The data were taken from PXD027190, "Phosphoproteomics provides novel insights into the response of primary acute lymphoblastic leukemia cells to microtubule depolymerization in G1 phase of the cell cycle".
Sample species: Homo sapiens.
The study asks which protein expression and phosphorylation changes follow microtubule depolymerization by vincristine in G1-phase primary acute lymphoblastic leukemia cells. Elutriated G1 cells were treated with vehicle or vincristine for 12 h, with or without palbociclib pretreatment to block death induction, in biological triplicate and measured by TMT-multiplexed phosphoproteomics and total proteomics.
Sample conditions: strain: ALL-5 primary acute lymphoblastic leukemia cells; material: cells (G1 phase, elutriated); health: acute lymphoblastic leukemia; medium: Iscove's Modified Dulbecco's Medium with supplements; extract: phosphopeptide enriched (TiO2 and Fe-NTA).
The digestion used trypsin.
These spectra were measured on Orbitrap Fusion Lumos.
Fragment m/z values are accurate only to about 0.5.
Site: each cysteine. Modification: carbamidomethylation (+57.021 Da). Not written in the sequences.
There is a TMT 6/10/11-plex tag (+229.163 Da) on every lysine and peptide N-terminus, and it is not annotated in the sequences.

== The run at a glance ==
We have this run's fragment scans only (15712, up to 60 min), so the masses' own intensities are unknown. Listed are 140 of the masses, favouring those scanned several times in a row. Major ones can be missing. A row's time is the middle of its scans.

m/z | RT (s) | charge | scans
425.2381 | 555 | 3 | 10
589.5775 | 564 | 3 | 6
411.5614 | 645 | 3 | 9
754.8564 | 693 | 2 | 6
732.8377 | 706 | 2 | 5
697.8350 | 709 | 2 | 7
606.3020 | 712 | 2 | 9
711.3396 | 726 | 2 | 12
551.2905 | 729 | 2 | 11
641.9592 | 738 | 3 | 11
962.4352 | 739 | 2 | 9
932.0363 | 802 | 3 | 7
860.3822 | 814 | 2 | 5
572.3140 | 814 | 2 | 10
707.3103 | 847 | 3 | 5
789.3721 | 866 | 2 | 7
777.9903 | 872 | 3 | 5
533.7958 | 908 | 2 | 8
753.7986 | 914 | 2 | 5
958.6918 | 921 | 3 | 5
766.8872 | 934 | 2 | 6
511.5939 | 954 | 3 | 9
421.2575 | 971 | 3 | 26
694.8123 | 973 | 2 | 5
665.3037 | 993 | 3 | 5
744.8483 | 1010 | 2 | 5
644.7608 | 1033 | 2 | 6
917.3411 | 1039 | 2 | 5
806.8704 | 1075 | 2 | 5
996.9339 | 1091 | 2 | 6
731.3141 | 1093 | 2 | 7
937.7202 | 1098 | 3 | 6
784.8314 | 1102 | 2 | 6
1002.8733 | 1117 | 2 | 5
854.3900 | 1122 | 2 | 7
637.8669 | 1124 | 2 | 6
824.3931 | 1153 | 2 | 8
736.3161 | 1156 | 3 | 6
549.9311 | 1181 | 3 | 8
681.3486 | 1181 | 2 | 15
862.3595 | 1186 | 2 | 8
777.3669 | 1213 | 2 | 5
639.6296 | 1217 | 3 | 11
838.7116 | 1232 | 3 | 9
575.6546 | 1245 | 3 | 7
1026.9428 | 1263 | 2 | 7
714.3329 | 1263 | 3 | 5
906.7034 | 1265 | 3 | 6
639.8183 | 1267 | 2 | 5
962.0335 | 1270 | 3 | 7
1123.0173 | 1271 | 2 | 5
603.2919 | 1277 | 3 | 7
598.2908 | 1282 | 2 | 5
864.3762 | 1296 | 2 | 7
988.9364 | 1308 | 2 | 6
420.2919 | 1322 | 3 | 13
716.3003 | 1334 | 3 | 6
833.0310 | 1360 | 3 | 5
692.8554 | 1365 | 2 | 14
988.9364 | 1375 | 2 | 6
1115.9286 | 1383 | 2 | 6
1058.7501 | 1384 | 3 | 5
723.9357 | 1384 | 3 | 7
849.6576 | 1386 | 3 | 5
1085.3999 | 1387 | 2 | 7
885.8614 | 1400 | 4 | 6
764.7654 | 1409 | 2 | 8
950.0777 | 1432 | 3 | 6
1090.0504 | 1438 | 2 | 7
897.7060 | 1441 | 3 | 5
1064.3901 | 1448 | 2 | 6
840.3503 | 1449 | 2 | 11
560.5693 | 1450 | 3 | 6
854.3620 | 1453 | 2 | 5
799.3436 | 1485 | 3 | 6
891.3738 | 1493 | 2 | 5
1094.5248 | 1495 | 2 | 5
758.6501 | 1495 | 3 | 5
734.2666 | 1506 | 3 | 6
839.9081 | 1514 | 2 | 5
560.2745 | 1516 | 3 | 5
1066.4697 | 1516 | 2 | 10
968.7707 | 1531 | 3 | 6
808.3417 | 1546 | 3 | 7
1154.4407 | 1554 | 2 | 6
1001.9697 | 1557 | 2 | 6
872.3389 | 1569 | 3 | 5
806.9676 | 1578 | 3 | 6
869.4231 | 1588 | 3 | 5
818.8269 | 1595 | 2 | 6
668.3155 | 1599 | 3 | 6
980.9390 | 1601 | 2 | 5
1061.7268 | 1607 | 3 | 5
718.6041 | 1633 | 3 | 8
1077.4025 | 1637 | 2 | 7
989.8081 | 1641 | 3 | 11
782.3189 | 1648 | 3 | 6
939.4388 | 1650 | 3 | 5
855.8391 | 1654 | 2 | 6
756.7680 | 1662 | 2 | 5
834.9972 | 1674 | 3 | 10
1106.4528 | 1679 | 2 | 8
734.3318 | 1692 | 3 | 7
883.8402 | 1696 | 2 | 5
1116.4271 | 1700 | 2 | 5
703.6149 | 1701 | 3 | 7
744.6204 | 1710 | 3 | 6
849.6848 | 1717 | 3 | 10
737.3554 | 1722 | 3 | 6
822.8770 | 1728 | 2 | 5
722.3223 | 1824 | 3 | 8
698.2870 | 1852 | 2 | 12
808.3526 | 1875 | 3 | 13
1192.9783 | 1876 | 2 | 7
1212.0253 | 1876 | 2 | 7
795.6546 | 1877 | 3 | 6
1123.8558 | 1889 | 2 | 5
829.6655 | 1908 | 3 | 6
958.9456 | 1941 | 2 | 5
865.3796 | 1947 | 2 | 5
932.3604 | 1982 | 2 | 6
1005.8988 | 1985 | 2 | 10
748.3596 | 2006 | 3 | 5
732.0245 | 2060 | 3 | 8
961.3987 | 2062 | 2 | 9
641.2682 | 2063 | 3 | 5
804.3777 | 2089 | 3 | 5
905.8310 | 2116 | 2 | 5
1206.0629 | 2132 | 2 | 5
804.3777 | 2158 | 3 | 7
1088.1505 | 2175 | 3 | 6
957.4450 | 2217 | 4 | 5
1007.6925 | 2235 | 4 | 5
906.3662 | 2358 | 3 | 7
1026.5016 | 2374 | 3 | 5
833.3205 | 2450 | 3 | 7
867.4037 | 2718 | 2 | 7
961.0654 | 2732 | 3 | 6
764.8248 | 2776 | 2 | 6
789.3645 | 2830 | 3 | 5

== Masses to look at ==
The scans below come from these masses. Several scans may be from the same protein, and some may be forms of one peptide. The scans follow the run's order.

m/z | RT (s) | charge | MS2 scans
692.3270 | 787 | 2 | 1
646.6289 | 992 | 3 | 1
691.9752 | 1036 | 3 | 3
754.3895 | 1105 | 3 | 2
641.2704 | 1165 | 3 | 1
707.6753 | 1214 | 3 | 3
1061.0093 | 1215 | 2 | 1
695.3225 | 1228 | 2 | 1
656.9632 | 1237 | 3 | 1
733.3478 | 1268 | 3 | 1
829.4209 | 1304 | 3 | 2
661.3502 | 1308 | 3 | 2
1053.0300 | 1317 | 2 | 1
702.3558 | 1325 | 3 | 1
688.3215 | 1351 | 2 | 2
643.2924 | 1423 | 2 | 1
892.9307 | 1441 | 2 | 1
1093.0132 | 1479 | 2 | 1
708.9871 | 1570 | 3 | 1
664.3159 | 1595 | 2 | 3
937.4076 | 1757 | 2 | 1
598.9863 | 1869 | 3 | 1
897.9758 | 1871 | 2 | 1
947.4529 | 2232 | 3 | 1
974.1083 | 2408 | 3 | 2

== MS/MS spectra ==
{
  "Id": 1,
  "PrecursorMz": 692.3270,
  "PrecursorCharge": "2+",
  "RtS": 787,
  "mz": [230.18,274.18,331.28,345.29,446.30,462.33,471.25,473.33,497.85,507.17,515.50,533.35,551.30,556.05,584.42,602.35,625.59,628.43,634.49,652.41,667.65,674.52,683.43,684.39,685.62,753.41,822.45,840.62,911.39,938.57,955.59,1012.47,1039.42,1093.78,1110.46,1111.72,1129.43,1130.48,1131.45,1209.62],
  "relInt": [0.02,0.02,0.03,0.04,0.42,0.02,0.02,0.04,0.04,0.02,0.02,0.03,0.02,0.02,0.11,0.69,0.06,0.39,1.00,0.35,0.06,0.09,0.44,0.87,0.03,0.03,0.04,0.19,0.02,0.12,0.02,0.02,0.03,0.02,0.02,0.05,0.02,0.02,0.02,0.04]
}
ID: DAGECANYVR (50%); else none of these (50%)
Source protein: Semaphorin-3E (SEMA3E, O15041), if the peptide is right
What each peak is: y2 274.18 | y4 551.30 | y7 911.39 | y9 1039.42 | b1 345.29 | b3 473.33 | b4 602.35 | b8 1110.46 | b9 1209.62 | y4-H2O 533.35 | b4-H2O 584.42 | precursor-H2O^2 683.43

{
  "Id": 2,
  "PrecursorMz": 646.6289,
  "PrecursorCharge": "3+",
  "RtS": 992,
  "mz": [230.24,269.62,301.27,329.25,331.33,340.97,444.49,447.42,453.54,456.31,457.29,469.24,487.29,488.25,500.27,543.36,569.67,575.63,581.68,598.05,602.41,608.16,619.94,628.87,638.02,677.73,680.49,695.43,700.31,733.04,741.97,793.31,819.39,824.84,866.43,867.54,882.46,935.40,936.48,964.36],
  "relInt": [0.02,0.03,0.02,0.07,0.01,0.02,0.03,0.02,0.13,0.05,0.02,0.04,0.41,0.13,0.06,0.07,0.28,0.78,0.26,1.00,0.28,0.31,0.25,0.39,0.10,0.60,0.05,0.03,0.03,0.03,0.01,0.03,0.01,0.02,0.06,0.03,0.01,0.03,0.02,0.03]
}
ID: TSS(+79.97)PPSS(+79.97)PQHSPALR (65%); else TS(+79.97)SPPSS(+79.97)PQHSPALR (25%)
The doubt is over which residue is modified.
Source protein: PR domain zinc finger protein 2 (PRDM2, Q13029)
What each peak is, assuming the first: y4 456.31 | y5 543.36 | y6 680.49 | y8^2 453.54 | y11^2 628.87 | y12^2 677.73 | b1 331.33 | b6 866.43 | y11-H2O^2 619.94 | b3-H3PO4 487.29 | b7-H3PO4 935.40 | b3-H3PO4 13C 488.25 | b6 13C 867.54 | b7-H3PO4 13C 936.48

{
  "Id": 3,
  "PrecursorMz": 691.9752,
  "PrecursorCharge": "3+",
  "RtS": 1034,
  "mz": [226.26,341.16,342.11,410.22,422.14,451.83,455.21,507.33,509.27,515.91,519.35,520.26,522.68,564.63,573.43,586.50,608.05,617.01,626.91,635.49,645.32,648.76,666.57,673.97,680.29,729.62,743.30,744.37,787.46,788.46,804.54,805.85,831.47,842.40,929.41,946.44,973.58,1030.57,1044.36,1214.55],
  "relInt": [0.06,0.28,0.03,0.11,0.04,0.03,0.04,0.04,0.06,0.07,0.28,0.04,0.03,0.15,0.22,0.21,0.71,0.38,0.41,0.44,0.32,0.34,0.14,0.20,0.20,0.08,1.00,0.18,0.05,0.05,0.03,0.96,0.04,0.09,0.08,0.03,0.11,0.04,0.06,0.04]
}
ID: TSSVSNPQDSVGS(+79.97)PCSR (98%)
Source protein: Paxillin (PXN, P49023)
What each peak is: y4 519.35 | y6 743.30 | y7 842.40 | y8 929.41 | y9 1044.36 | y9^2 522.68 | y11^2 635.49 | b7^2 451.83 | b8 1030.57 | b8^2 515.91 | b9^2 573.43 | b10^2 617.01 | b11^2 666.57 | y6-H3PO4 645.32 | y8-H3PO4 831.47 | y9-H3PO4 946.44 | b6-H2O 787.46 | b9-H2O^2 564.63 | b10-H2O 1214.55 | b10-H2O^2 608.05 | b13-H3PO4^2 729.62 | y11-H3PO4^2 or b4-H2O 586.50 | y4 13C 520.26

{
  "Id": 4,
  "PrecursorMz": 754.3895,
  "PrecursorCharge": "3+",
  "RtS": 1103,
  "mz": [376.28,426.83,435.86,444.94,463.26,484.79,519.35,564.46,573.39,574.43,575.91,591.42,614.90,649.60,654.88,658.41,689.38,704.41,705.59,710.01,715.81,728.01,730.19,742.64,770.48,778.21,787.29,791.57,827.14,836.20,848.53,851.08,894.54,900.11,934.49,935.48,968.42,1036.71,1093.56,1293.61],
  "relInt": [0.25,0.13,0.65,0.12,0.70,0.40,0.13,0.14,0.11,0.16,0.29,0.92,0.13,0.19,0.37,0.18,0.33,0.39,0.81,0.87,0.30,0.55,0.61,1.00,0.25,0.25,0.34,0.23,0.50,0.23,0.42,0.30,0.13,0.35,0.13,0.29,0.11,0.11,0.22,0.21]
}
ID: RAQS(+79.97)TDSLGTSGSLQSK (70%); else RAQST(+79.97)DSLGTSGSLQSK (25%)
The doubt is over which residue is modified.
Source protein: Rab GTPase-binding effector protein 1 (RABEP1, Q15276)
What each peak is, assuming the first: y1 376.28 | y2 463.26 | y3 591.42 | y4 704.41 | y5 791.57 | y6 848.53 | y7 935.48 | y8 1036.71 | y9 1093.56 | y11 1293.61 | b6 968.42 | b6^2 484.79 | b14^2 836.20 | b15^2 900.11 | y3-H2O 573.39 | y3-NH3 574.43 | b6-H3PO4^2 435.86 | b8-H2O^2 575.91 | b9-H3PO4^2 564.46 | b10-H3PO4^2 614.90 | b10-H2O^2 654.88 | b11-H3PO4^2 658.41 | b13-H2O^2 770.48 | b14-H2O^2 827.14 | b15-H3PO4^2 851.08 | b16-H2O^2 934.49 | b16-H3PO4^2 or y15-NH3^2 894.54

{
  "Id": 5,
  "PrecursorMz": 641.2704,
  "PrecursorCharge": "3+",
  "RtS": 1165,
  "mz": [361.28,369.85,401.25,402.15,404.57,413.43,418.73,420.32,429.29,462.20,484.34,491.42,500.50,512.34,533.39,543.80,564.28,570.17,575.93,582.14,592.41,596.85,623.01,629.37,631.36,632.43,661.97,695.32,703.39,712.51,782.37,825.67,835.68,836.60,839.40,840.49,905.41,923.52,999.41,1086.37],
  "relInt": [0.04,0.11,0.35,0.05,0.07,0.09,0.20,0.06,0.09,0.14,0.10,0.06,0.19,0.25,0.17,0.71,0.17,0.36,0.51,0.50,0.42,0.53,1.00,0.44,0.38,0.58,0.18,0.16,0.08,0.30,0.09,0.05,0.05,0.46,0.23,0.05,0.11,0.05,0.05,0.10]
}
ID: AQT(+79.97)PESCGSLT(+79.97)PER (95%)
Source protein: Filamin A-interacting protein 1-like (FILIP1L, Q4L180)
What each peak is: y3 401.25 | y4 582.14 | y5 695.32 | y6 782.37 | y7 839.40 | y7^2 420.32 | y8 999.41 | y8^2 500.50 | y9 1086.37 | y9^2 543.80 | b2 429.29 | b5^2 418.73 | b6 923.52 | b6^2 462.20 | y4-H3PO4 484.34 | y4-H2O 564.28 | y8-H2O^2 491.42 | b3-H3PO4 512.34 | b5-H3PO4^2 369.85 | b6-H2O 905.41 | b6-H3PO4^2 413.43 | b7-H2O^2 533.39 | b10-H2O^2 661.97 | b11-H3PO4^2 712.51 | b13-H3PO4^2 825.67 | y3 13C 402.15 | y7 13C 840.49

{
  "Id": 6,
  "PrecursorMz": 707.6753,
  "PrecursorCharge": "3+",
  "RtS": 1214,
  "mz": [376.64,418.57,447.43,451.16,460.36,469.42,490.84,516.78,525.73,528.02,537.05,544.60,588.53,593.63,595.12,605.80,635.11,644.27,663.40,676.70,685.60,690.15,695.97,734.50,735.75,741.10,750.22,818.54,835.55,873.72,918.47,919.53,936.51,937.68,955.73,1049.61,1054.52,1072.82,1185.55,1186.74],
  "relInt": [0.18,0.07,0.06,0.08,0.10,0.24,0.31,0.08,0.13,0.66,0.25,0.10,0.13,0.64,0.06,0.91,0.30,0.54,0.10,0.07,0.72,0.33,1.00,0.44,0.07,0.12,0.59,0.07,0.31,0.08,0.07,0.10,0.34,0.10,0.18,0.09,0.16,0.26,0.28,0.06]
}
ID: SNSNS(+79.97)SSVITTEDNK (30%); else SNS(+79.97)NSSSVITTEDNK (25%); else SNSNSS(+79.97)SVITTEDNK (25%); else S(+79.97)NSNSSSVITTEDNK (15%)
The doubt is over which residue is modified.
Source protein: Filamin A-interacting protein 1-like (FILIP1L, Q4L180)
What each peak is, assuming the first: y4 734.50 | y5 835.55 | y5^2 418.57 | y6 936.51 | y7 1049.61 | y7^2 525.73 | b8^2 537.05 | b9 1185.55 | b9^2 593.63 | b10^2 644.27 | b14^2 873.72 | y3-NH3 588.53 | y5-NH3 818.54 | y6-H2O 918.47 | y6-NH3 919.53 | b8-H2O 1054.52 | b8-H2O^2 528.02 | b9-H3PO4^2 544.60 | b10-H3PO4^2 595.12 | b10-H2O^2 635.11 | b11-H2O^2 685.60 | b12-H2O^2 750.22 | y6 13C 937.68 | b9 13C 1186.74

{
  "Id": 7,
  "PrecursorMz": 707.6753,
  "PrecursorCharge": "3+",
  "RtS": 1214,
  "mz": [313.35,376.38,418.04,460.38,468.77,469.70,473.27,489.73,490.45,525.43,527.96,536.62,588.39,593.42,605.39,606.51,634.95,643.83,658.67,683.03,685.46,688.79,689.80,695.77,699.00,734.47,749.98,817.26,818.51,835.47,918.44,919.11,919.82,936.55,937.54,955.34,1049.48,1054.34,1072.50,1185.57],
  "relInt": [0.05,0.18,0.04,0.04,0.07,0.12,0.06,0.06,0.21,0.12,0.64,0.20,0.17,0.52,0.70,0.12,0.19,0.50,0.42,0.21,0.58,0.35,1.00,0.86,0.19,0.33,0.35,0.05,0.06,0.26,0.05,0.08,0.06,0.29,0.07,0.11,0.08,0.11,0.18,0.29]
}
ID: SNSNS(+79.97)SSVITTEDNK (35%); else SNS(+79.97)NSSSVITTEDNK (30%); else SNSNSS(+79.97)SVITTEDNK (15%); else S(+79.97)NSNSSSVITTEDNK (10%)
The doubt is over which residue is modified.
Source protein: Filamin A-interacting protein 1-like (FILIP1L, Q4L180)
What each peak is, assuming the first: y1 376.38 | y2 490.45 | y3 605.39 | y4 734.47 | y5 835.47 | y6 936.55 | y6^2 468.77 | y7 1049.48 | y7^2 525.43 | b8 1072.50 | b8^2 536.62 | b9 1185.57 | b9^2 593.42 | b10^2 643.83 | y2-NH3 473.27 | y3-NH3 588.39 | y5-NH3 818.51 | y6-H2O 918.44 | b7-H2O 955.34 | b8-H2O^2 527.96 | b10-H2O^2 634.95 | b11-H2O^2 685.46 | b12-H2O^2 749.98 | y3 13C 606.51 | y6 13C 937.54

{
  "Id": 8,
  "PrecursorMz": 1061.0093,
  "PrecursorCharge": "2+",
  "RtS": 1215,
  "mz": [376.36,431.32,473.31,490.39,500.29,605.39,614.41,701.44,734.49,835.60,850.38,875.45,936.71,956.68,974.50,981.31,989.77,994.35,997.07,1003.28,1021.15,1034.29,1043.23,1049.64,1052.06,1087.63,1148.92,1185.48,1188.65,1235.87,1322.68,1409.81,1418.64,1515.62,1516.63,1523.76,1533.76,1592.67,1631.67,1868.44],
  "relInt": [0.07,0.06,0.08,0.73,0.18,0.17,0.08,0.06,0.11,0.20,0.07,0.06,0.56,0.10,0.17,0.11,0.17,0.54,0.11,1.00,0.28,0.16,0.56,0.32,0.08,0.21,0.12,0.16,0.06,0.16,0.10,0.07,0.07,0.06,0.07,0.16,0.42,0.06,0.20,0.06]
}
ID: SNS(+79.97)NSSSVITTEDNK (65%); else S(+79.97)NSNSSSVITTEDNK (25%); else SNSNS(+79.97)SSVITTEDNK (5%)
The doubt is over which residue is modified.
Source protein: Filamin A-interacting protein 1-like (FILIP1L, Q4L180)
What each peak is, assuming the first: y1 376.36 | y2 490.39 | y3 605.39 | y4 734.49 | y5 835.60 | y6 936.71 | y7 1049.64 | y8 1148.92 | y9 1235.87 | y10 1322.68 | y11 1409.81 | y12 1523.76 | b2 431.32 | b9 1185.48 | b12 1516.63 | b13 1631.67 | y2-NH3 473.31 | y13-H3PO4 1592.67 | b3-H3PO4 500.29 | b4-H3PO4 614.41 | b5-H3PO4 701.44 | b7-H3PO4 875.45 | b8-H3PO4 974.50 | b9-H3PO4 1087.63 | b10-H3PO4 1188.65 | b12-H3PO4 1418.64 | b13-H3PO4 1533.76 | precursor-H2O^2 1052.06

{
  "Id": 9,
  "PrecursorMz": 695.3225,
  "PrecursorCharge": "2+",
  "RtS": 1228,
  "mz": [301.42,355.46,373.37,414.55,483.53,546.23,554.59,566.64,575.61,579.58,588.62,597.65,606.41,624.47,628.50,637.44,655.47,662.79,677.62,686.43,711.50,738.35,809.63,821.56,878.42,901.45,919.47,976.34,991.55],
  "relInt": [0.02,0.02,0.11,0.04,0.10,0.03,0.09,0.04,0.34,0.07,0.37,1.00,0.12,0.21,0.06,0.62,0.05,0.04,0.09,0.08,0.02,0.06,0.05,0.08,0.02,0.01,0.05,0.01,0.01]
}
ID: AIS(+79.97)APTS(+79.97)PTR (95%); else AIS(+79.97)APT(+79.97)SPTR (5%)
The doubt is over which residue is modified.
Source protein: Mitochondrial dynamics protein MIEF1 (MIEF1, Q9NQG6)
What each peak is, assuming the first: y3 373.37 | y6 738.35 | y7 809.63 | b1 301.42 | b2 414.55 | y3-H2O 355.46 | y7-H3PO4 711.50 | y8-H3PO4 878.42 | y9-H3PO4 991.55 | b3-H3PO4 483.53 | b4-H3PO4 554.59 | b7-H3PO4 919.47 | a4 or y5-NH3 624.47 | precursor-H2O^2 686.43

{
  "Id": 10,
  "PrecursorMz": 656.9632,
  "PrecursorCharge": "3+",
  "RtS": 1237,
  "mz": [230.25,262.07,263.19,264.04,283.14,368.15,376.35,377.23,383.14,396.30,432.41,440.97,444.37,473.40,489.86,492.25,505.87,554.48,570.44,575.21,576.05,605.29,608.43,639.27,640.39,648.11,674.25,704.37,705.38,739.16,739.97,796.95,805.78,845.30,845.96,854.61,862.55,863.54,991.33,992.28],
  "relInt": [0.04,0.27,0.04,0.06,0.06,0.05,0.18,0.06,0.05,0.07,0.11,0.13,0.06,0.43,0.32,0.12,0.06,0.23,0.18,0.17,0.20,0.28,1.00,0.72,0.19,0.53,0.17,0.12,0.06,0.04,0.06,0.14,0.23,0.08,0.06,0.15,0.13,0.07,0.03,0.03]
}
ID: TLHS(+79.97)DDEGTVLDDSR (90%); else T(+79.97)LHSDDEGTVLDDSR (10%)
The doubt is over which residue is modified.
Source protein: AH receptor-interacting protein (AIP, O00170)
What each peak is, assuming the first: y2 262.07 | y4 492.25 | y5 605.29 | y6 704.37 | y8 862.55 | y9 991.33 | b2 444.37 | b6^2 489.86 | b7^2 554.48 | b12^2 796.95 | b13^2 854.61 | b5-H3PO4^2 383.14 | b6-H3PO4^2 440.97 | y6 13C 705.38

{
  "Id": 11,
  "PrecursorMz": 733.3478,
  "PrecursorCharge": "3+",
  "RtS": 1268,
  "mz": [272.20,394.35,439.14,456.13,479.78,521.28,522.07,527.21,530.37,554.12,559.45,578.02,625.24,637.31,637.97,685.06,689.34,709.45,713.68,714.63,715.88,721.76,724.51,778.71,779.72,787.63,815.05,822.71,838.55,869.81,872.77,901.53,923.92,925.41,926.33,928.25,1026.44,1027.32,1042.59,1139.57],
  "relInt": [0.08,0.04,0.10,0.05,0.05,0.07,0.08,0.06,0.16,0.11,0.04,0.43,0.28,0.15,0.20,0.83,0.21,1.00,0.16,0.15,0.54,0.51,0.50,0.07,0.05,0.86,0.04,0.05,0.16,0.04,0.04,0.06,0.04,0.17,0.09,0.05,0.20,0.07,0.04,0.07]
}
ID: GTENGVNGTLTSNVADS(+79.97)PR (99%)
Source protein: Translocating chain-associated membrane protein 1 (TRAM1, Q15629)
What each peak is: y2 272.20 | y3 439.14 | y4 554.12 | y5 625.24 | y6 724.51 | y7 838.55 | y8 925.41 | y9 1026.44 | y10 1139.57 | b7 901.53 | b8^2 479.78 | b9^2 530.37 | b11^2 637.31 | b14^2 787.63 | y4-H3PO4 456.13 | y5-H3PO4 527.21 | b9-NH3 1042.59 | b10-H2O^2 578.02 | y8 13C 926.33 | y9 13C 1027.32

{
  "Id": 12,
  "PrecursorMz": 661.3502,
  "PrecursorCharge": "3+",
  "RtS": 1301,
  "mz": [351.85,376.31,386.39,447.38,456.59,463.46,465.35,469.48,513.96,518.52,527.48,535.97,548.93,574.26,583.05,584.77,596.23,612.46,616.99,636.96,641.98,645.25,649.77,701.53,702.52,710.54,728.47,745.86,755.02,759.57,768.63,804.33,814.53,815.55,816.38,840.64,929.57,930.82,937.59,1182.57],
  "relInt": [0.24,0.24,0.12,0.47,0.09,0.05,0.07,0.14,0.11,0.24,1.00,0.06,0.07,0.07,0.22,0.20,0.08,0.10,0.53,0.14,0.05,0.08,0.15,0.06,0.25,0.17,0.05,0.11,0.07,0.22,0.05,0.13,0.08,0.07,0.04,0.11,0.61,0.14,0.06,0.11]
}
ID: VLTANSNPSS(+79.97)PSAAK (90%); else VLTANSNPS(+79.97)SPSAAK (10%)
The doubt is over which residue is modified.
Source protein: MRG/MORF4L-binding protein (MRGBP, Q9NV56)
What each peak is, assuming the first: y1 376.31 | y2 447.38 | y5 702.52 | y5^2 351.85 | y8^2 527.48 | y9^2 584.77 | b5 728.47 | b6 815.55 | b7 929.57 | b7^2 465.35 | b8^2 513.96 | b13^2 768.63 | b14^2 804.33 | y6-H3PO4^2 386.39 | b5-H2O 710.54 | b13-H2O^2 759.57 | b14-H3PO4^2 755.02 | y3 or y8-H2O^2 518.52 | b6 13C 816.38

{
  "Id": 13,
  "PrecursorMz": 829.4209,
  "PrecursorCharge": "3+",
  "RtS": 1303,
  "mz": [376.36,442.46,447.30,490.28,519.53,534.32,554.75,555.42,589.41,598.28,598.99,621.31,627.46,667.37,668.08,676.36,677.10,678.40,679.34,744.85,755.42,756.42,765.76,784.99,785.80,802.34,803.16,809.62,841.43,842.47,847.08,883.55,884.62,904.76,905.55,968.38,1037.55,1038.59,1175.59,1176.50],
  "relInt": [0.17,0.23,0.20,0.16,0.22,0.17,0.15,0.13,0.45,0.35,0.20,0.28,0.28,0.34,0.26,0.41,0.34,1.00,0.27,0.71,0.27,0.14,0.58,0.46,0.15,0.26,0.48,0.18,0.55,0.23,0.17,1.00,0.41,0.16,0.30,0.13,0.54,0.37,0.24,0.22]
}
ID: FIHQQPQSSS(+79.97)PVYGSSAK (85%); else FIHQQPQSS(+79.97)SPVYGSSAK (10%); else FIHQQPQS(+79.97)SSPVYGSSAK (5%)
The doubt is over which residue is modified.
Source protein: Paxillin (PXN, P49023)
What each peak is, assuming the first: y1 376.36 | y2 447.30 | y3 534.32 | y4 621.31 | y5 678.40 | y6 841.43 | y8 1037.55 | y8^2 519.53 | y13^2 802.34 | b2 490.28 | b3 627.46 | b4 755.42 | b5 883.55 | b5^2 442.46 | b7^2 554.75 | b8^2 598.28 | b13^2 904.76 | b10-H3PO4^2 676.36 | b15-NH3^2 or b15-H2O^2 968.38 | y5 13C 679.34 | b4 13C 756.42 | y6 13C 842.47 | b5 13C 884.62 | y8 13C 1038.59

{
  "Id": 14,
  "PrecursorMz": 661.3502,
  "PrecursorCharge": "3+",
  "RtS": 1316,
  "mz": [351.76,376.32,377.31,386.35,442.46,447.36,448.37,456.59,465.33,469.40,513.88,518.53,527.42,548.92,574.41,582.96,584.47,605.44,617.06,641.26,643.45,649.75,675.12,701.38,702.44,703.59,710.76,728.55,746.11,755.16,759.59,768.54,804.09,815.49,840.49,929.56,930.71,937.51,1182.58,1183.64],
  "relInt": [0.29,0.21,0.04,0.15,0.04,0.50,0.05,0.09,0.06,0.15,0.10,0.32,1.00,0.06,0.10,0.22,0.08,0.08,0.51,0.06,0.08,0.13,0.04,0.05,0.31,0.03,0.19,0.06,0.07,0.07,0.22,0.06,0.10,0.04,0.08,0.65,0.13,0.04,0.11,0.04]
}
Same precursor as scan 12 and at about the same time. Recurring here: scan 12's b13^2, b14^2, y1, y2, y5, y5^2, y8^2 and y9^2.
ID: VLTANSNPSS(+79.97)PSAAK (90%); else VLTANSNPS(+79.97)SPSAAK (5%)
The doubt is over which residue is modified.
Source protein: MRG/MORF4L-binding protein (MRGBP, Q9NV56)
What each peak is, assuming the first: y1 376.32 | y2 447.36 | y3 518.53 | y4 605.44 | y5 702.44 | y5^2 351.76 | y8^2 527.42 | y9^2 584.47 | b2 442.46 | b5 728.55 | b6 815.49 | b7 929.56 | b7^2 465.33 | b8^2 513.88 | b13^2 768.54 | b14^2 804.09 | y6-H3PO4^2 386.35 | b10-H3PO4 1182.58 | b13-H2O^2 759.59 | b14-H3PO4^2 755.16 | y1 13C 377.31 | y2 13C 448.37 | y5 13C 703.59 | b7 13C 930.71 | b10-H3PO4 13C 1183.64

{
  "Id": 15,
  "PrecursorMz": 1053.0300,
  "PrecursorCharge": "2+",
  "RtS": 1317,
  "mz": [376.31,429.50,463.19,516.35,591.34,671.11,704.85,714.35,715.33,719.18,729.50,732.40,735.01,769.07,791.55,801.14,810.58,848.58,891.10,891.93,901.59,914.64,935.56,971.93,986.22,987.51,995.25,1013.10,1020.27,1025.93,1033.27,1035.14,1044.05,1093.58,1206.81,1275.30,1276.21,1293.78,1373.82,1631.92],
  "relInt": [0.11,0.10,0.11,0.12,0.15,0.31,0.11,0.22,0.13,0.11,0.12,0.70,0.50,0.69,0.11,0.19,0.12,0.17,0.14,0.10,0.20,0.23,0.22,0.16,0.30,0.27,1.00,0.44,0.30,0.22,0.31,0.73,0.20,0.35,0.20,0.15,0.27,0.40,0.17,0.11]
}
ID: AQSTDS(+79.97)LGTSGSLQSK (95%)
Source protein: Rab GTPase-binding effector protein 1 (RABEP1, Q15276)
What each peak is: y1 376.31 | y2 463.19 | y3 591.34 | y5 791.55 | y6 848.58 | y7 935.56 | y9 1093.58 | y10 1206.81 | y11 1373.82 | b2 429.50 | b3 516.35 | b5 732.40 | b5-H2O 714.35 | b7-H3PO4 914.64 | b15-H3PO4 1631.92 | precursor-H2O^2 1044.05

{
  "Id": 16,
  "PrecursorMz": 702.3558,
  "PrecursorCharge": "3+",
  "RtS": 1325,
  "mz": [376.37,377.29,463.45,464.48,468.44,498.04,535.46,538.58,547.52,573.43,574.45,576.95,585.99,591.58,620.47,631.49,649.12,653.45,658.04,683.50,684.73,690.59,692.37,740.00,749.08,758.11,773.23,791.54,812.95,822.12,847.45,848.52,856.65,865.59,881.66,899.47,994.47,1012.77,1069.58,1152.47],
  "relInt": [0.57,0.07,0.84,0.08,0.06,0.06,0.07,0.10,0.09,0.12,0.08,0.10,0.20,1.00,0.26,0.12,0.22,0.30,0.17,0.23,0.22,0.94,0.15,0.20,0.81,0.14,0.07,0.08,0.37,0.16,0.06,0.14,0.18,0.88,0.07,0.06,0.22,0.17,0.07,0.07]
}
Same neutral mass as scan 15, in a different charge state and at about the same time. A modification may sit on another residue here, which would move the fragments between the two sites. Shared peaks include that scan's y1, y2, y3, y5 and y6.
ID: AQS(+79.97)TDSLGTSGSLQSK (70%); else AQST(+79.97)DSLGTSGSLQSK (20%); else AQSTDS(+79.97)LGTSGSLQSK (10%)
The doubt is over which residue is modified.
Source protein: Rab GTPase-binding effector protein 1 (RABEP1, Q15276)
What each peak is, assuming the first: y1 376.37 | y2 463.45 | y3 591.58 | y5 791.54 | y6 848.52 | y7^2 468.44 | y9^2 547.52 | b6 899.47 | b7 1012.77 | b8 1069.58 | b8^2 535.46 | b9^2 585.99 | b11^2 658.04 | b13^2 758.11 | b14^2 822.12 | b15^2 865.59 | y3-H2O 573.43 | y9-H2O^2 538.58 | b6-H2O 881.66 | b7-H2O 994.47 | b9-H2O^2 576.95 | b10-H2O^2 620.47 | b11-H2O^2 649.12 | b12-H2O^2 692.37 | b13-H2O^2 749.08 | b14-H3PO4^2 773.23 | b14-H2O^2 812.95 | b15-H2O^2 856.65 | y1 13C 377.29 | y2 13C 464.48

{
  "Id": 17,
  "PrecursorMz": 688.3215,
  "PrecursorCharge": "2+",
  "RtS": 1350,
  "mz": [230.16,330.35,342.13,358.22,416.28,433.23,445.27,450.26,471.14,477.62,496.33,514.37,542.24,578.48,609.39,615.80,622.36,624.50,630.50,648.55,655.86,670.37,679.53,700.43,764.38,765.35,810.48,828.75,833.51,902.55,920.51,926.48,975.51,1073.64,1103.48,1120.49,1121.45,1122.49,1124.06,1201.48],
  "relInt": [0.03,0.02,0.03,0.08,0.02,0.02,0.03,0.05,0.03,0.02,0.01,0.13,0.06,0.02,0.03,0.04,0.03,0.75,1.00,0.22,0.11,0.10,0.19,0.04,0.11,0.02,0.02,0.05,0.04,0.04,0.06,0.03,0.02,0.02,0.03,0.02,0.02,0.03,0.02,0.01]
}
ID: QSS(+79.97)WQFQR (98%)
Source protein: Filamin A-interacting protein 1-like (FILIP1L, Q4L180)
What each peak is: y3 450.26 | y5 764.38 | b1 358.22 | b2 445.27 | b5 926.48 | b7 1201.48 | y3-NH3 433.23 | y6-H3PO4 833.51 | y7-H3PO4 920.51 | b3-H3PO4 514.37 | b4-H3PO4 700.43 | b6-H3PO4 975.51 | b7-H3PO4 1103.48 | a1 330.35 | precursor-H2O^2 679.53 | y5 13C 765.35

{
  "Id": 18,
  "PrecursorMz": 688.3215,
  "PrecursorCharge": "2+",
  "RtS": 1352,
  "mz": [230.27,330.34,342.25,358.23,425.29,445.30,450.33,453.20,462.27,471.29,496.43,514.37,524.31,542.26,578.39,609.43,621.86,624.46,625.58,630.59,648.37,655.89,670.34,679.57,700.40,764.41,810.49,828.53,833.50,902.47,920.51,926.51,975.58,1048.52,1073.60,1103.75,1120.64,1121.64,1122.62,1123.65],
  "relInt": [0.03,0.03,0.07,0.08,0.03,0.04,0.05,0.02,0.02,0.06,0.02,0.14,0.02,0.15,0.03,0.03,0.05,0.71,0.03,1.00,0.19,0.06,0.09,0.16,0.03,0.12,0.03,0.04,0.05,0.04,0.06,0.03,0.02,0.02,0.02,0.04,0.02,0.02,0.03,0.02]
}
The same precursor as scan 17 and at about the same time. The peaks in common include that scan's b1, b2, b5, y3 and y5.
ID: QSS(+79.97)WQFQR (95%)
Source protein: Filamin A-interacting protein 1-like (FILIP1L, Q4L180)
What each peak is: y3 450.33 | y4 578.39 | y5 764.41 | b1 358.23 | b2 445.30 | b5 926.51 | b6 1073.60 | y6-H3PO4 833.50 | y7-H3PO4 920.51 | b3-H3PO4 514.37 | b4-H3PO4 700.40 | b5-H3PO4 828.53 | b6-H3PO4 975.58 | b7-H3PO4 1103.75 | a1 330.34 | precursor-H2O^2 679.57

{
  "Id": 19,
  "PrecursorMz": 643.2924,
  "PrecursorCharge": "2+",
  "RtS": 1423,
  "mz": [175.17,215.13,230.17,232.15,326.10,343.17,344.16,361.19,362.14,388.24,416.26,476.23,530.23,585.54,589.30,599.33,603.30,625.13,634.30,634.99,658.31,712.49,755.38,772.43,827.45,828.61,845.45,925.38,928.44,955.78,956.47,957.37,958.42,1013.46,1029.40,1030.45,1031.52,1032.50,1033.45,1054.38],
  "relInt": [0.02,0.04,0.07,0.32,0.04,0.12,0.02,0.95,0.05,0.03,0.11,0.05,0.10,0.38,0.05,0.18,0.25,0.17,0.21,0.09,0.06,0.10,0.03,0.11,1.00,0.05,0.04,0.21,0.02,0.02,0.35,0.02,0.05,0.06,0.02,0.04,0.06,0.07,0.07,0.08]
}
ID: WNS(+79.97)LDEGR (99%)
Source protein: Roquin-2 (RC3H2, Q9HBD1)
What each peak is: y1 175.17 | y2 232.15 | y3 361.19 | y4 476.23 | y5 589.30 | b1 416.26 | b2 530.23 | b5 925.38 | b6 1054.38 | y2-NH3 215.13 | y3-H2O 343.17 | y6-H3PO4 658.31 | y7-H3PO4 772.43 | b3-H3PO4 599.33 | b4-H3PO4 712.49 | b5-H3PO4 827.45 | b6-H3PO4 956.47 | b7-H3PO4 1013.46 | a1 388.24 | precursor-H2O^2 634.30 | y3 13C 362.14 | b5-H3PO4 13C 828.61 | b6-H3PO4 13C 957.37

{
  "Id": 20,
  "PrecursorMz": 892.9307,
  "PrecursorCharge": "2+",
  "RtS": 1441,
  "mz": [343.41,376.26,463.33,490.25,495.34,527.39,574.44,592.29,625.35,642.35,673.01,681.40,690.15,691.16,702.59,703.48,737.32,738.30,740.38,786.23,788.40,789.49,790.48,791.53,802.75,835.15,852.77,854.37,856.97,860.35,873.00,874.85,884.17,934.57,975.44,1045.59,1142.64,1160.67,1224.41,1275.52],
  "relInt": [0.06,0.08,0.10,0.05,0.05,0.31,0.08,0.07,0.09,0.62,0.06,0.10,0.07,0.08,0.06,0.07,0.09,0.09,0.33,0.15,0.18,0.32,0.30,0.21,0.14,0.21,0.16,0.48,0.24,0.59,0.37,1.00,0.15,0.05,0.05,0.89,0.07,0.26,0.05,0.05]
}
ID: LS(+79.97)DDPCPVESK (99%)
Source protein: Mediator of RNA polymerase II transcription subunit 14 (MED14, O60244)
What each peak is: y1 376.26 | y2 463.33 | y3 592.29 | y5 788.40 | y7 1045.59 | y8 1160.67 | y9 1275.52 | b1 343.41 | b3 625.35 | b4 740.38 | y3-H2O 574.44 | y8-H2O 1142.64 | y10-H3PO4^2 673.01 | b3-H3PO4 527.39 | b4-H3PO4 642.35 | precursor-H2O^2 884.17

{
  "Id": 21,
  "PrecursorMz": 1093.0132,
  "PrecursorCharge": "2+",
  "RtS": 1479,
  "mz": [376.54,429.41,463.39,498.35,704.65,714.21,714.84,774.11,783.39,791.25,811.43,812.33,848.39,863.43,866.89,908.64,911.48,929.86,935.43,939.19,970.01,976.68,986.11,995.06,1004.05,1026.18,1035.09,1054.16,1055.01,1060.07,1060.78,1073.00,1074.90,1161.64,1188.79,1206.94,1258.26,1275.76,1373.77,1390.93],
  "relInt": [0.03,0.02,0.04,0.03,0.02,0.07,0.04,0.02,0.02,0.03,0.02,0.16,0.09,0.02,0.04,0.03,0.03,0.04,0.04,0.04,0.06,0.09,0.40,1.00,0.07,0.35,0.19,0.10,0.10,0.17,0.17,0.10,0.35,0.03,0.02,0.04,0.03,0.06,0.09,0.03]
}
Compared with scan 15, this peptide measures about 79.97 Da heavier. The peaks in common include that scan's b2, y1, y2, y6, y7 and y11. Shifted by that mass: that scan's b5 to 812.33.
ID: AQS(+79.97)TDS(+79.97)LGTSGSLQSK (50%); else AQS(+79.97)TDSLGT(+79.97)SGSLQSK (20%); else AQS(+79.97)TDSLGTS(+79.97)GSLQSK (20%)
The doubt is over which residue is modified.
Source protein: Rab GTPase-binding effector protein 1 (RABEP1, Q15276)
What each peak is, assuming the first: y1 376.54 | y2 463.39 | y4 704.65 | y6 848.39 | y7 935.43 | y11 1373.77 | b2 429.41 | b5 812.33 | y10-H2O 1188.79 | y11-H3PO4 1275.76 | y12-H3PO4 1390.93 | b3-H3PO4 498.35 | b5-H3PO4 714.21

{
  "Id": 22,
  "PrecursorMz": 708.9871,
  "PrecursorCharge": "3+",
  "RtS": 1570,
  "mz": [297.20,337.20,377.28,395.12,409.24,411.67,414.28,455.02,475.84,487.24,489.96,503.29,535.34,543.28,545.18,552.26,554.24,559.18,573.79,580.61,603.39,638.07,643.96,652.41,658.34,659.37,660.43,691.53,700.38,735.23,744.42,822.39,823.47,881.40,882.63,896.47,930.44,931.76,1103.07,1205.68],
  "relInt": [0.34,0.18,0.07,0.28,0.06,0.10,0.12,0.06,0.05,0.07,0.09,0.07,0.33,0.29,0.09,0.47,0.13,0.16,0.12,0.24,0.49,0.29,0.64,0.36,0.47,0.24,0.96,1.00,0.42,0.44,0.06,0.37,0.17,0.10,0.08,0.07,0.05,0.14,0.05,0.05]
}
ID: AGNWPGS(+79.97)PQVSGPS(+79.97)PAAR (90%)
Source protein: Mediator of RNA polymerase II transcription subunit 14 (MED14, O60244)
What each peak is: y4 414.28 | y7 735.23 | y8 822.39 | y8^2 411.67 | y11^2 573.79 | b4 658.34 | b10^2 652.41 | b7-H3PO4 881.40 | b9-H3PO4^2 554.24 | b10-H3PO4 1205.68 | b4 13C 659.37 | y8 13C 823.47

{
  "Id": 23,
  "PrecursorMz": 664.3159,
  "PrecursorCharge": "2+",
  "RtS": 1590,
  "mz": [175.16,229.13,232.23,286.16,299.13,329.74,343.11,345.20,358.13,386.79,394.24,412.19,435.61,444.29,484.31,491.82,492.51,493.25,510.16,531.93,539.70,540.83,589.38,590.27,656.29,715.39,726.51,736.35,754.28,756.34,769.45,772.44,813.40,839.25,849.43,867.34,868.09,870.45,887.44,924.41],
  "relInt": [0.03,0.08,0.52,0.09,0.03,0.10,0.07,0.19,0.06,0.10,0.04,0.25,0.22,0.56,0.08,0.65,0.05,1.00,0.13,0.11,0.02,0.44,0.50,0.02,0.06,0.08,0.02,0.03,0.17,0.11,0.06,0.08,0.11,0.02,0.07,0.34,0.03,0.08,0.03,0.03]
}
ID: DINS(+79.97)WVER (55%); else none of these (45%)
Source protein: Serpin B10 (SERPINB10, P48595), if the peptide is right
What each peak is: y1 175.16 | y4 589.38 | y5 756.34 | y6 870.45 | y6^2 435.61 | y7^2 492.51 | b1 345.20 | y5-H3PO4^2 329.74 | y6-H3PO4 772.44 | y6-H3PO4^2 386.79 | y2-H2O or y4-H2O^2 286.16 | y4 13C 590.27

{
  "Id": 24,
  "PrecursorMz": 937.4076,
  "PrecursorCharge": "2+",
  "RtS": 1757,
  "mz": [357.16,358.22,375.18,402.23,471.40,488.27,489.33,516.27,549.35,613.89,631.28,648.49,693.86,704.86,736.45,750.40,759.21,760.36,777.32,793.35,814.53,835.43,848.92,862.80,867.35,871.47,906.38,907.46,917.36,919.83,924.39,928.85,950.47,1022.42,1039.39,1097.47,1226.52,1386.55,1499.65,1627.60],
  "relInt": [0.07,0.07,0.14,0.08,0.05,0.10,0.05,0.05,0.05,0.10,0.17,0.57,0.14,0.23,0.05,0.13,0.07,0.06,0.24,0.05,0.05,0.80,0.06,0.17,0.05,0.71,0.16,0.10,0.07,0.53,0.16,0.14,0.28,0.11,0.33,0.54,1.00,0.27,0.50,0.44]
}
ID: VCCSVDFECLQNN (99%)
Source protein: Protein kinase C-binding protein NELL1 (NELL1, Q92832)
What each peak is: y3 375.18 | y4 488.27 | y6 777.32 | y7 924.39 | y8 1039.39 | b4 736.45 | b5 835.43 | b6 950.47 | b7 1097.47 | b8 1226.52 | b9 1386.55 | b10 1499.65 | b11 1627.60 | y3-H2O 357.16 | y6-H2O 759.21 | y7-H2O 906.38 | y8-NH3 1022.42 | b2-H2O 471.40 | b3-H2O or y5-NH3 631.28 | y7-H2O 13C 907.46

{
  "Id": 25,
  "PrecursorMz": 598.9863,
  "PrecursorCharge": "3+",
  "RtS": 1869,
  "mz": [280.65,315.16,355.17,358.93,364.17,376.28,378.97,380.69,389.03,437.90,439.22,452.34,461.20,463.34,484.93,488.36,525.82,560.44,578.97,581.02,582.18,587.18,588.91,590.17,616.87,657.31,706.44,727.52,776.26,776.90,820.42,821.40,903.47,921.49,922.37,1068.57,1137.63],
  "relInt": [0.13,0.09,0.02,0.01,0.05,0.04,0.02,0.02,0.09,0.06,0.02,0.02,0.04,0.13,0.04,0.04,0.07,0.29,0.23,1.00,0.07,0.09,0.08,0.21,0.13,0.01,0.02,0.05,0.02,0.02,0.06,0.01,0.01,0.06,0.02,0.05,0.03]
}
ID: IYISNTFS(+79.97)PSK (99%)
Source protein: SWI/SNF-related matrix-associated actin-dependent regulator of chromatin subfamily D member 2 (SMARCD2, Q92925)
What each peak is: y1 376.28 | y2 463.34 | y3 560.44 | y3^2 280.65 | y4^2 364.17 | y5^2 437.90 | y8^2 588.91 | b4 706.44 | b5 820.42 | b6 921.49 | b6^2 461.20 | b7 1068.57 | y5-H3PO4^2 389.03 | y6-H3PO4^2 439.22 | b6-H2O^2 452.34 | b7-H2O^2 525.82 | b8-H3PO4 1137.63 | y4-H3PO4^2 or a1 315.16 | b5 13C 821.40 | b6 13C 922.37

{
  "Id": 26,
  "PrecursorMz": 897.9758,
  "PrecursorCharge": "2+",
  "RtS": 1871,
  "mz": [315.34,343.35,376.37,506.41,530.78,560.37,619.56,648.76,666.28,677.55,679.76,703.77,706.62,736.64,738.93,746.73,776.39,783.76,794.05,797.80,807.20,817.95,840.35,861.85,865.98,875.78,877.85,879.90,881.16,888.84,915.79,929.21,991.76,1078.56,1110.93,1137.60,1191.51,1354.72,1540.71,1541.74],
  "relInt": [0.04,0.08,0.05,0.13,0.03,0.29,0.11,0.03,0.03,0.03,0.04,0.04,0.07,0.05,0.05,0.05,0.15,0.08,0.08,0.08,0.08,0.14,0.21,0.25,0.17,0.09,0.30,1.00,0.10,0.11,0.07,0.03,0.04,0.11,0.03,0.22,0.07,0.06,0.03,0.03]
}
The same neutral mass as scan 25, at another charge and at about the same time. The peaks in common include scan 25's b4, y1 and y3.
ID: IYISNTFS(+79.97)PSK (90%); else IYISNT(+79.97)FSPSK (10%)
The doubt is over which residue is modified.
Source protein: SWI/SNF-related matrix-associated actin-dependent regulator of chromatin subfamily D member 2 (SMARCD2, Q92925)
What each peak is, assuming the first: y1 376.37 | y3 560.37 | b1 343.35 | b2 506.41 | b3 619.56 | b4 706.62 | y5-H3PO4 776.39 | y6-H3PO4 877.85 | y7-H3PO4 991.76 | y8-H3PO4 1078.56 | y10-H3PO4 1354.72 | b8-H3PO4 1137.60 | a1 315.34 | precursor-H2O^2 888.84

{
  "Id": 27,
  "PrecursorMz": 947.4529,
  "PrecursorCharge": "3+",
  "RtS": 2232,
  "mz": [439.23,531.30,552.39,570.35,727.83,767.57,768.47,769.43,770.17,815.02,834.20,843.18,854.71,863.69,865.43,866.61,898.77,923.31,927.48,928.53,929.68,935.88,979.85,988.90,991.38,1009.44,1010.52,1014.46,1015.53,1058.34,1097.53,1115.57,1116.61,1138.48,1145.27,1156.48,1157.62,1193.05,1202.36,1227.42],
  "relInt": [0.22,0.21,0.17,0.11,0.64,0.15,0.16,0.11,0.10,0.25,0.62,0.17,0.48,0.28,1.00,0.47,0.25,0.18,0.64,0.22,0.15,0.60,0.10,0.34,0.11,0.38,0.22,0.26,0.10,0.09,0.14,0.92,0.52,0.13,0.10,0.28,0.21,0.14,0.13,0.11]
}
ID: EGDPVSLSTPLETEFGSPSELS(+79.97)PR (95%)
Source protein: Telomerase Cajal body protein 1 (WRAP53, Q9BUR4)
What each peak is: y3 439.23 | y4 552.39 | y6 768.47 | y7 865.43 | y9 1009.44 | y10 1156.48 | y14^2 815.02 | y15^2 863.69 | b3 531.30 | b7 927.48 | b9 1115.57 | b12^2 727.83 | b14^2 843.18 | b17^2 988.90 | b20^2 1145.27 | y7-H3PO4 767.57 | y9-H2O 991.38 | y10-H2O 1138.48 | b9-H2O 1097.53 | b14-H2O^2 834.20 | b16-H2O^2 935.88 | b8 or y18^2 1014.46 | y20-H3PO4^2 or y10-H3PO4 1058.34 | y7 13C 866.61 | b7 13C 928.53 | y9 13C 1010.52 | b9 13C 1116.61 | y10 13C 1157.62

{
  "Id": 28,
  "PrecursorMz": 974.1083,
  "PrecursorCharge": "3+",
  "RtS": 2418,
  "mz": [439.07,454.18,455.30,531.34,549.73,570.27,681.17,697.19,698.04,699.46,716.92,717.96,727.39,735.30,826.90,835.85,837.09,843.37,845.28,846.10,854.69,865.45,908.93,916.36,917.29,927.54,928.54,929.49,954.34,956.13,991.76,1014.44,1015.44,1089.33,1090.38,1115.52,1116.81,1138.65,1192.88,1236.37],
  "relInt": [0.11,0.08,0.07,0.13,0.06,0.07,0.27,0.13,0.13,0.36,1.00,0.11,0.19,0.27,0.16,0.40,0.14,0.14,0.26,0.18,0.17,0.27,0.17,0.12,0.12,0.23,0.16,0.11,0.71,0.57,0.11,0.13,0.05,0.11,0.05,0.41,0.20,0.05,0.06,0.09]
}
Compared with scan 27, the neutral mass is about 79.97 Da heavier. Recurring here: that scan's b3, b7, b9, b14^2, y3 and y7. Moved by the same mass: scan 27's y9 to 1089.33, y10 to 1236.37.
ID: EGDPVSLSTPLETEFGS(+79.97)PSELS(+79.97)PR (85%); else EGDPVSLSTPLETEFGS(+79.97)PS(+79.97)ELSPR (10%)
The doubt is over which residue is modified.
Source protein: Telomerase Cajal body protein 1 (WRAP53, Q9BUR4)
What each peak is, assuming the first: y3 439.07 | y5 681.17 | y7 865.45 | y9 1089.33 | y10 1236.37 | y16^2 954.34 | b3 531.34 | b5 727.39 | b7 927.54 | b8 1014.44 | b9 1115.52 | b14^2 843.37 | b15^2 916.36 | y4-H3PO4 454.18 | b21-H3PO4^2 1192.88 | a5 699.46 | y15-H3PO4^2 or y14^2 854.69 | b7 13C 928.54 | y9 13C 1090.38

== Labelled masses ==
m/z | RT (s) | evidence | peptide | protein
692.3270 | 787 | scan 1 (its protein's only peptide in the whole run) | DAGECANYVR (only a guess) | SEMA3E, if the peptide is right (rests on one peptide)
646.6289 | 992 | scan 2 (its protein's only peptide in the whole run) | TSS(+79.97)PPSS(+79.97)PQHSPALR (site uncertain) | PRDM2 (rests on one peptide)
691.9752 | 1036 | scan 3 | TSSVSNPQDSVGS(+79.97)PCSR | PXN
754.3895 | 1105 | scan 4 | RAQS(+79.97)TDSLGTSGSLQSK (site uncertain) | RABEP1
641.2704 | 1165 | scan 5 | AQT(+79.97)PESCGSLT(+79.97)PER | FILIP1L
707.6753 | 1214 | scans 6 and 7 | SNSNS(+79.97)SSVITTEDNK (site uncertain) | FILIP1L
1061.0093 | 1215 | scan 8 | SNS(+79.97)NSSSVITTEDNK (site uncertain) | FILIP1L
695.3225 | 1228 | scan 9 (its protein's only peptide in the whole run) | AIS(+79.97)APTS(+79.97)PTR (site uncertain) | MIEF1 (rests on one peptide)
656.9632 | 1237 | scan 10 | TLHS(+79.97)DDEGTVLDDSR (site uncertain) | AIP
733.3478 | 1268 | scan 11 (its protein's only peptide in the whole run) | GTENGVNGTLTSNVADS(+79.97)PR | TRAM1 (rests on one peptide)
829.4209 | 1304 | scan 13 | FIHQQPQSSS(+79.97)PVYGSSAK (site uncertain) | PXN
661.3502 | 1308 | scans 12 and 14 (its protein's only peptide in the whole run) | VLTANSNPSS(+79.97)PSAAK (site uncertain) | MRGBP (rests on one peptide)
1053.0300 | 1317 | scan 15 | AQSTDS(+79.97)LGTSGSLQSK | RABEP1
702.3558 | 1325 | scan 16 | AQS(+79.97)TDSLGTSGSLQSK (site uncertain) | RABEP1
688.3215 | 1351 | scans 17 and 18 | QSS(+79.97)WQFQR | FILIP1L
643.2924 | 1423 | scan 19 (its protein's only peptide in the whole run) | WNS(+79.97)LDEGR | RC3H2 (rests on one peptide)
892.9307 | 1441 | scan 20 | LS(+79.97)DDPCPVESK | MED14
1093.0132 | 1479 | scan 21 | AQS(+79.97)TDS(+79.97)LGTSGSLQSK (site uncertain) | RABEP1
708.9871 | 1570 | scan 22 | AGNWPGS(+79.97)PQVSGPS(+79.97)PAAR | MED14
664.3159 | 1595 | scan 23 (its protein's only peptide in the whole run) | DINS(+79.97)WVER (uncertain) | SERPINB10, if the peptide is right (rests on one peptide)
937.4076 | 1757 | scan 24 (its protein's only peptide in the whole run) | VCCSVDFECLQNN | NELL1 (rests on one peptide)
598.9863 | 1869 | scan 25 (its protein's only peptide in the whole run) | IYISNTFS(+79.97)PSK | SMARCD2 (rests on one peptide)
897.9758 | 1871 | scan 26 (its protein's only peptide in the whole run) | IYISNTFS(+79.97)PSK (site uncertain) | SMARCD2 (rests on one peptide)
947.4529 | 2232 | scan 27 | EGDPVSLSTPLETEFGSPSELS(+79.97)PR | WRAP53
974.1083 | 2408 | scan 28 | EGDPVSLSTPLETEFGS(+79.97)PSELS(+79.97)PR (site uncertain) | WRAP53

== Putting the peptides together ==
- Scans 3 and 13: 2 peptides of Paxillin (PXN, P49023). These scans cover residues 76-110 of its 591 residues.
- Scans 4, 15, 16 and 21: 2 peptides of Rab GTPase-binding effector protein 1 (RABEP1, Q15276). These scans cover residues 404-420 of its 862 residues.
- Scans 5, 6, 7, 8, 17 and 18: 3 peptides of Filamin A-interacting protein 1-like (FILIP1L, Q4L180). These scans cover residues 984-997 and 1039-1061 of its 1135 residues.
- Scans 20 and 22: 2 peptides of Mediator of RNA polymerase II transcription subunit 14 (MED14, O60244). These scans cover residues 616-626 and 1106-1123 of its 1454 residues.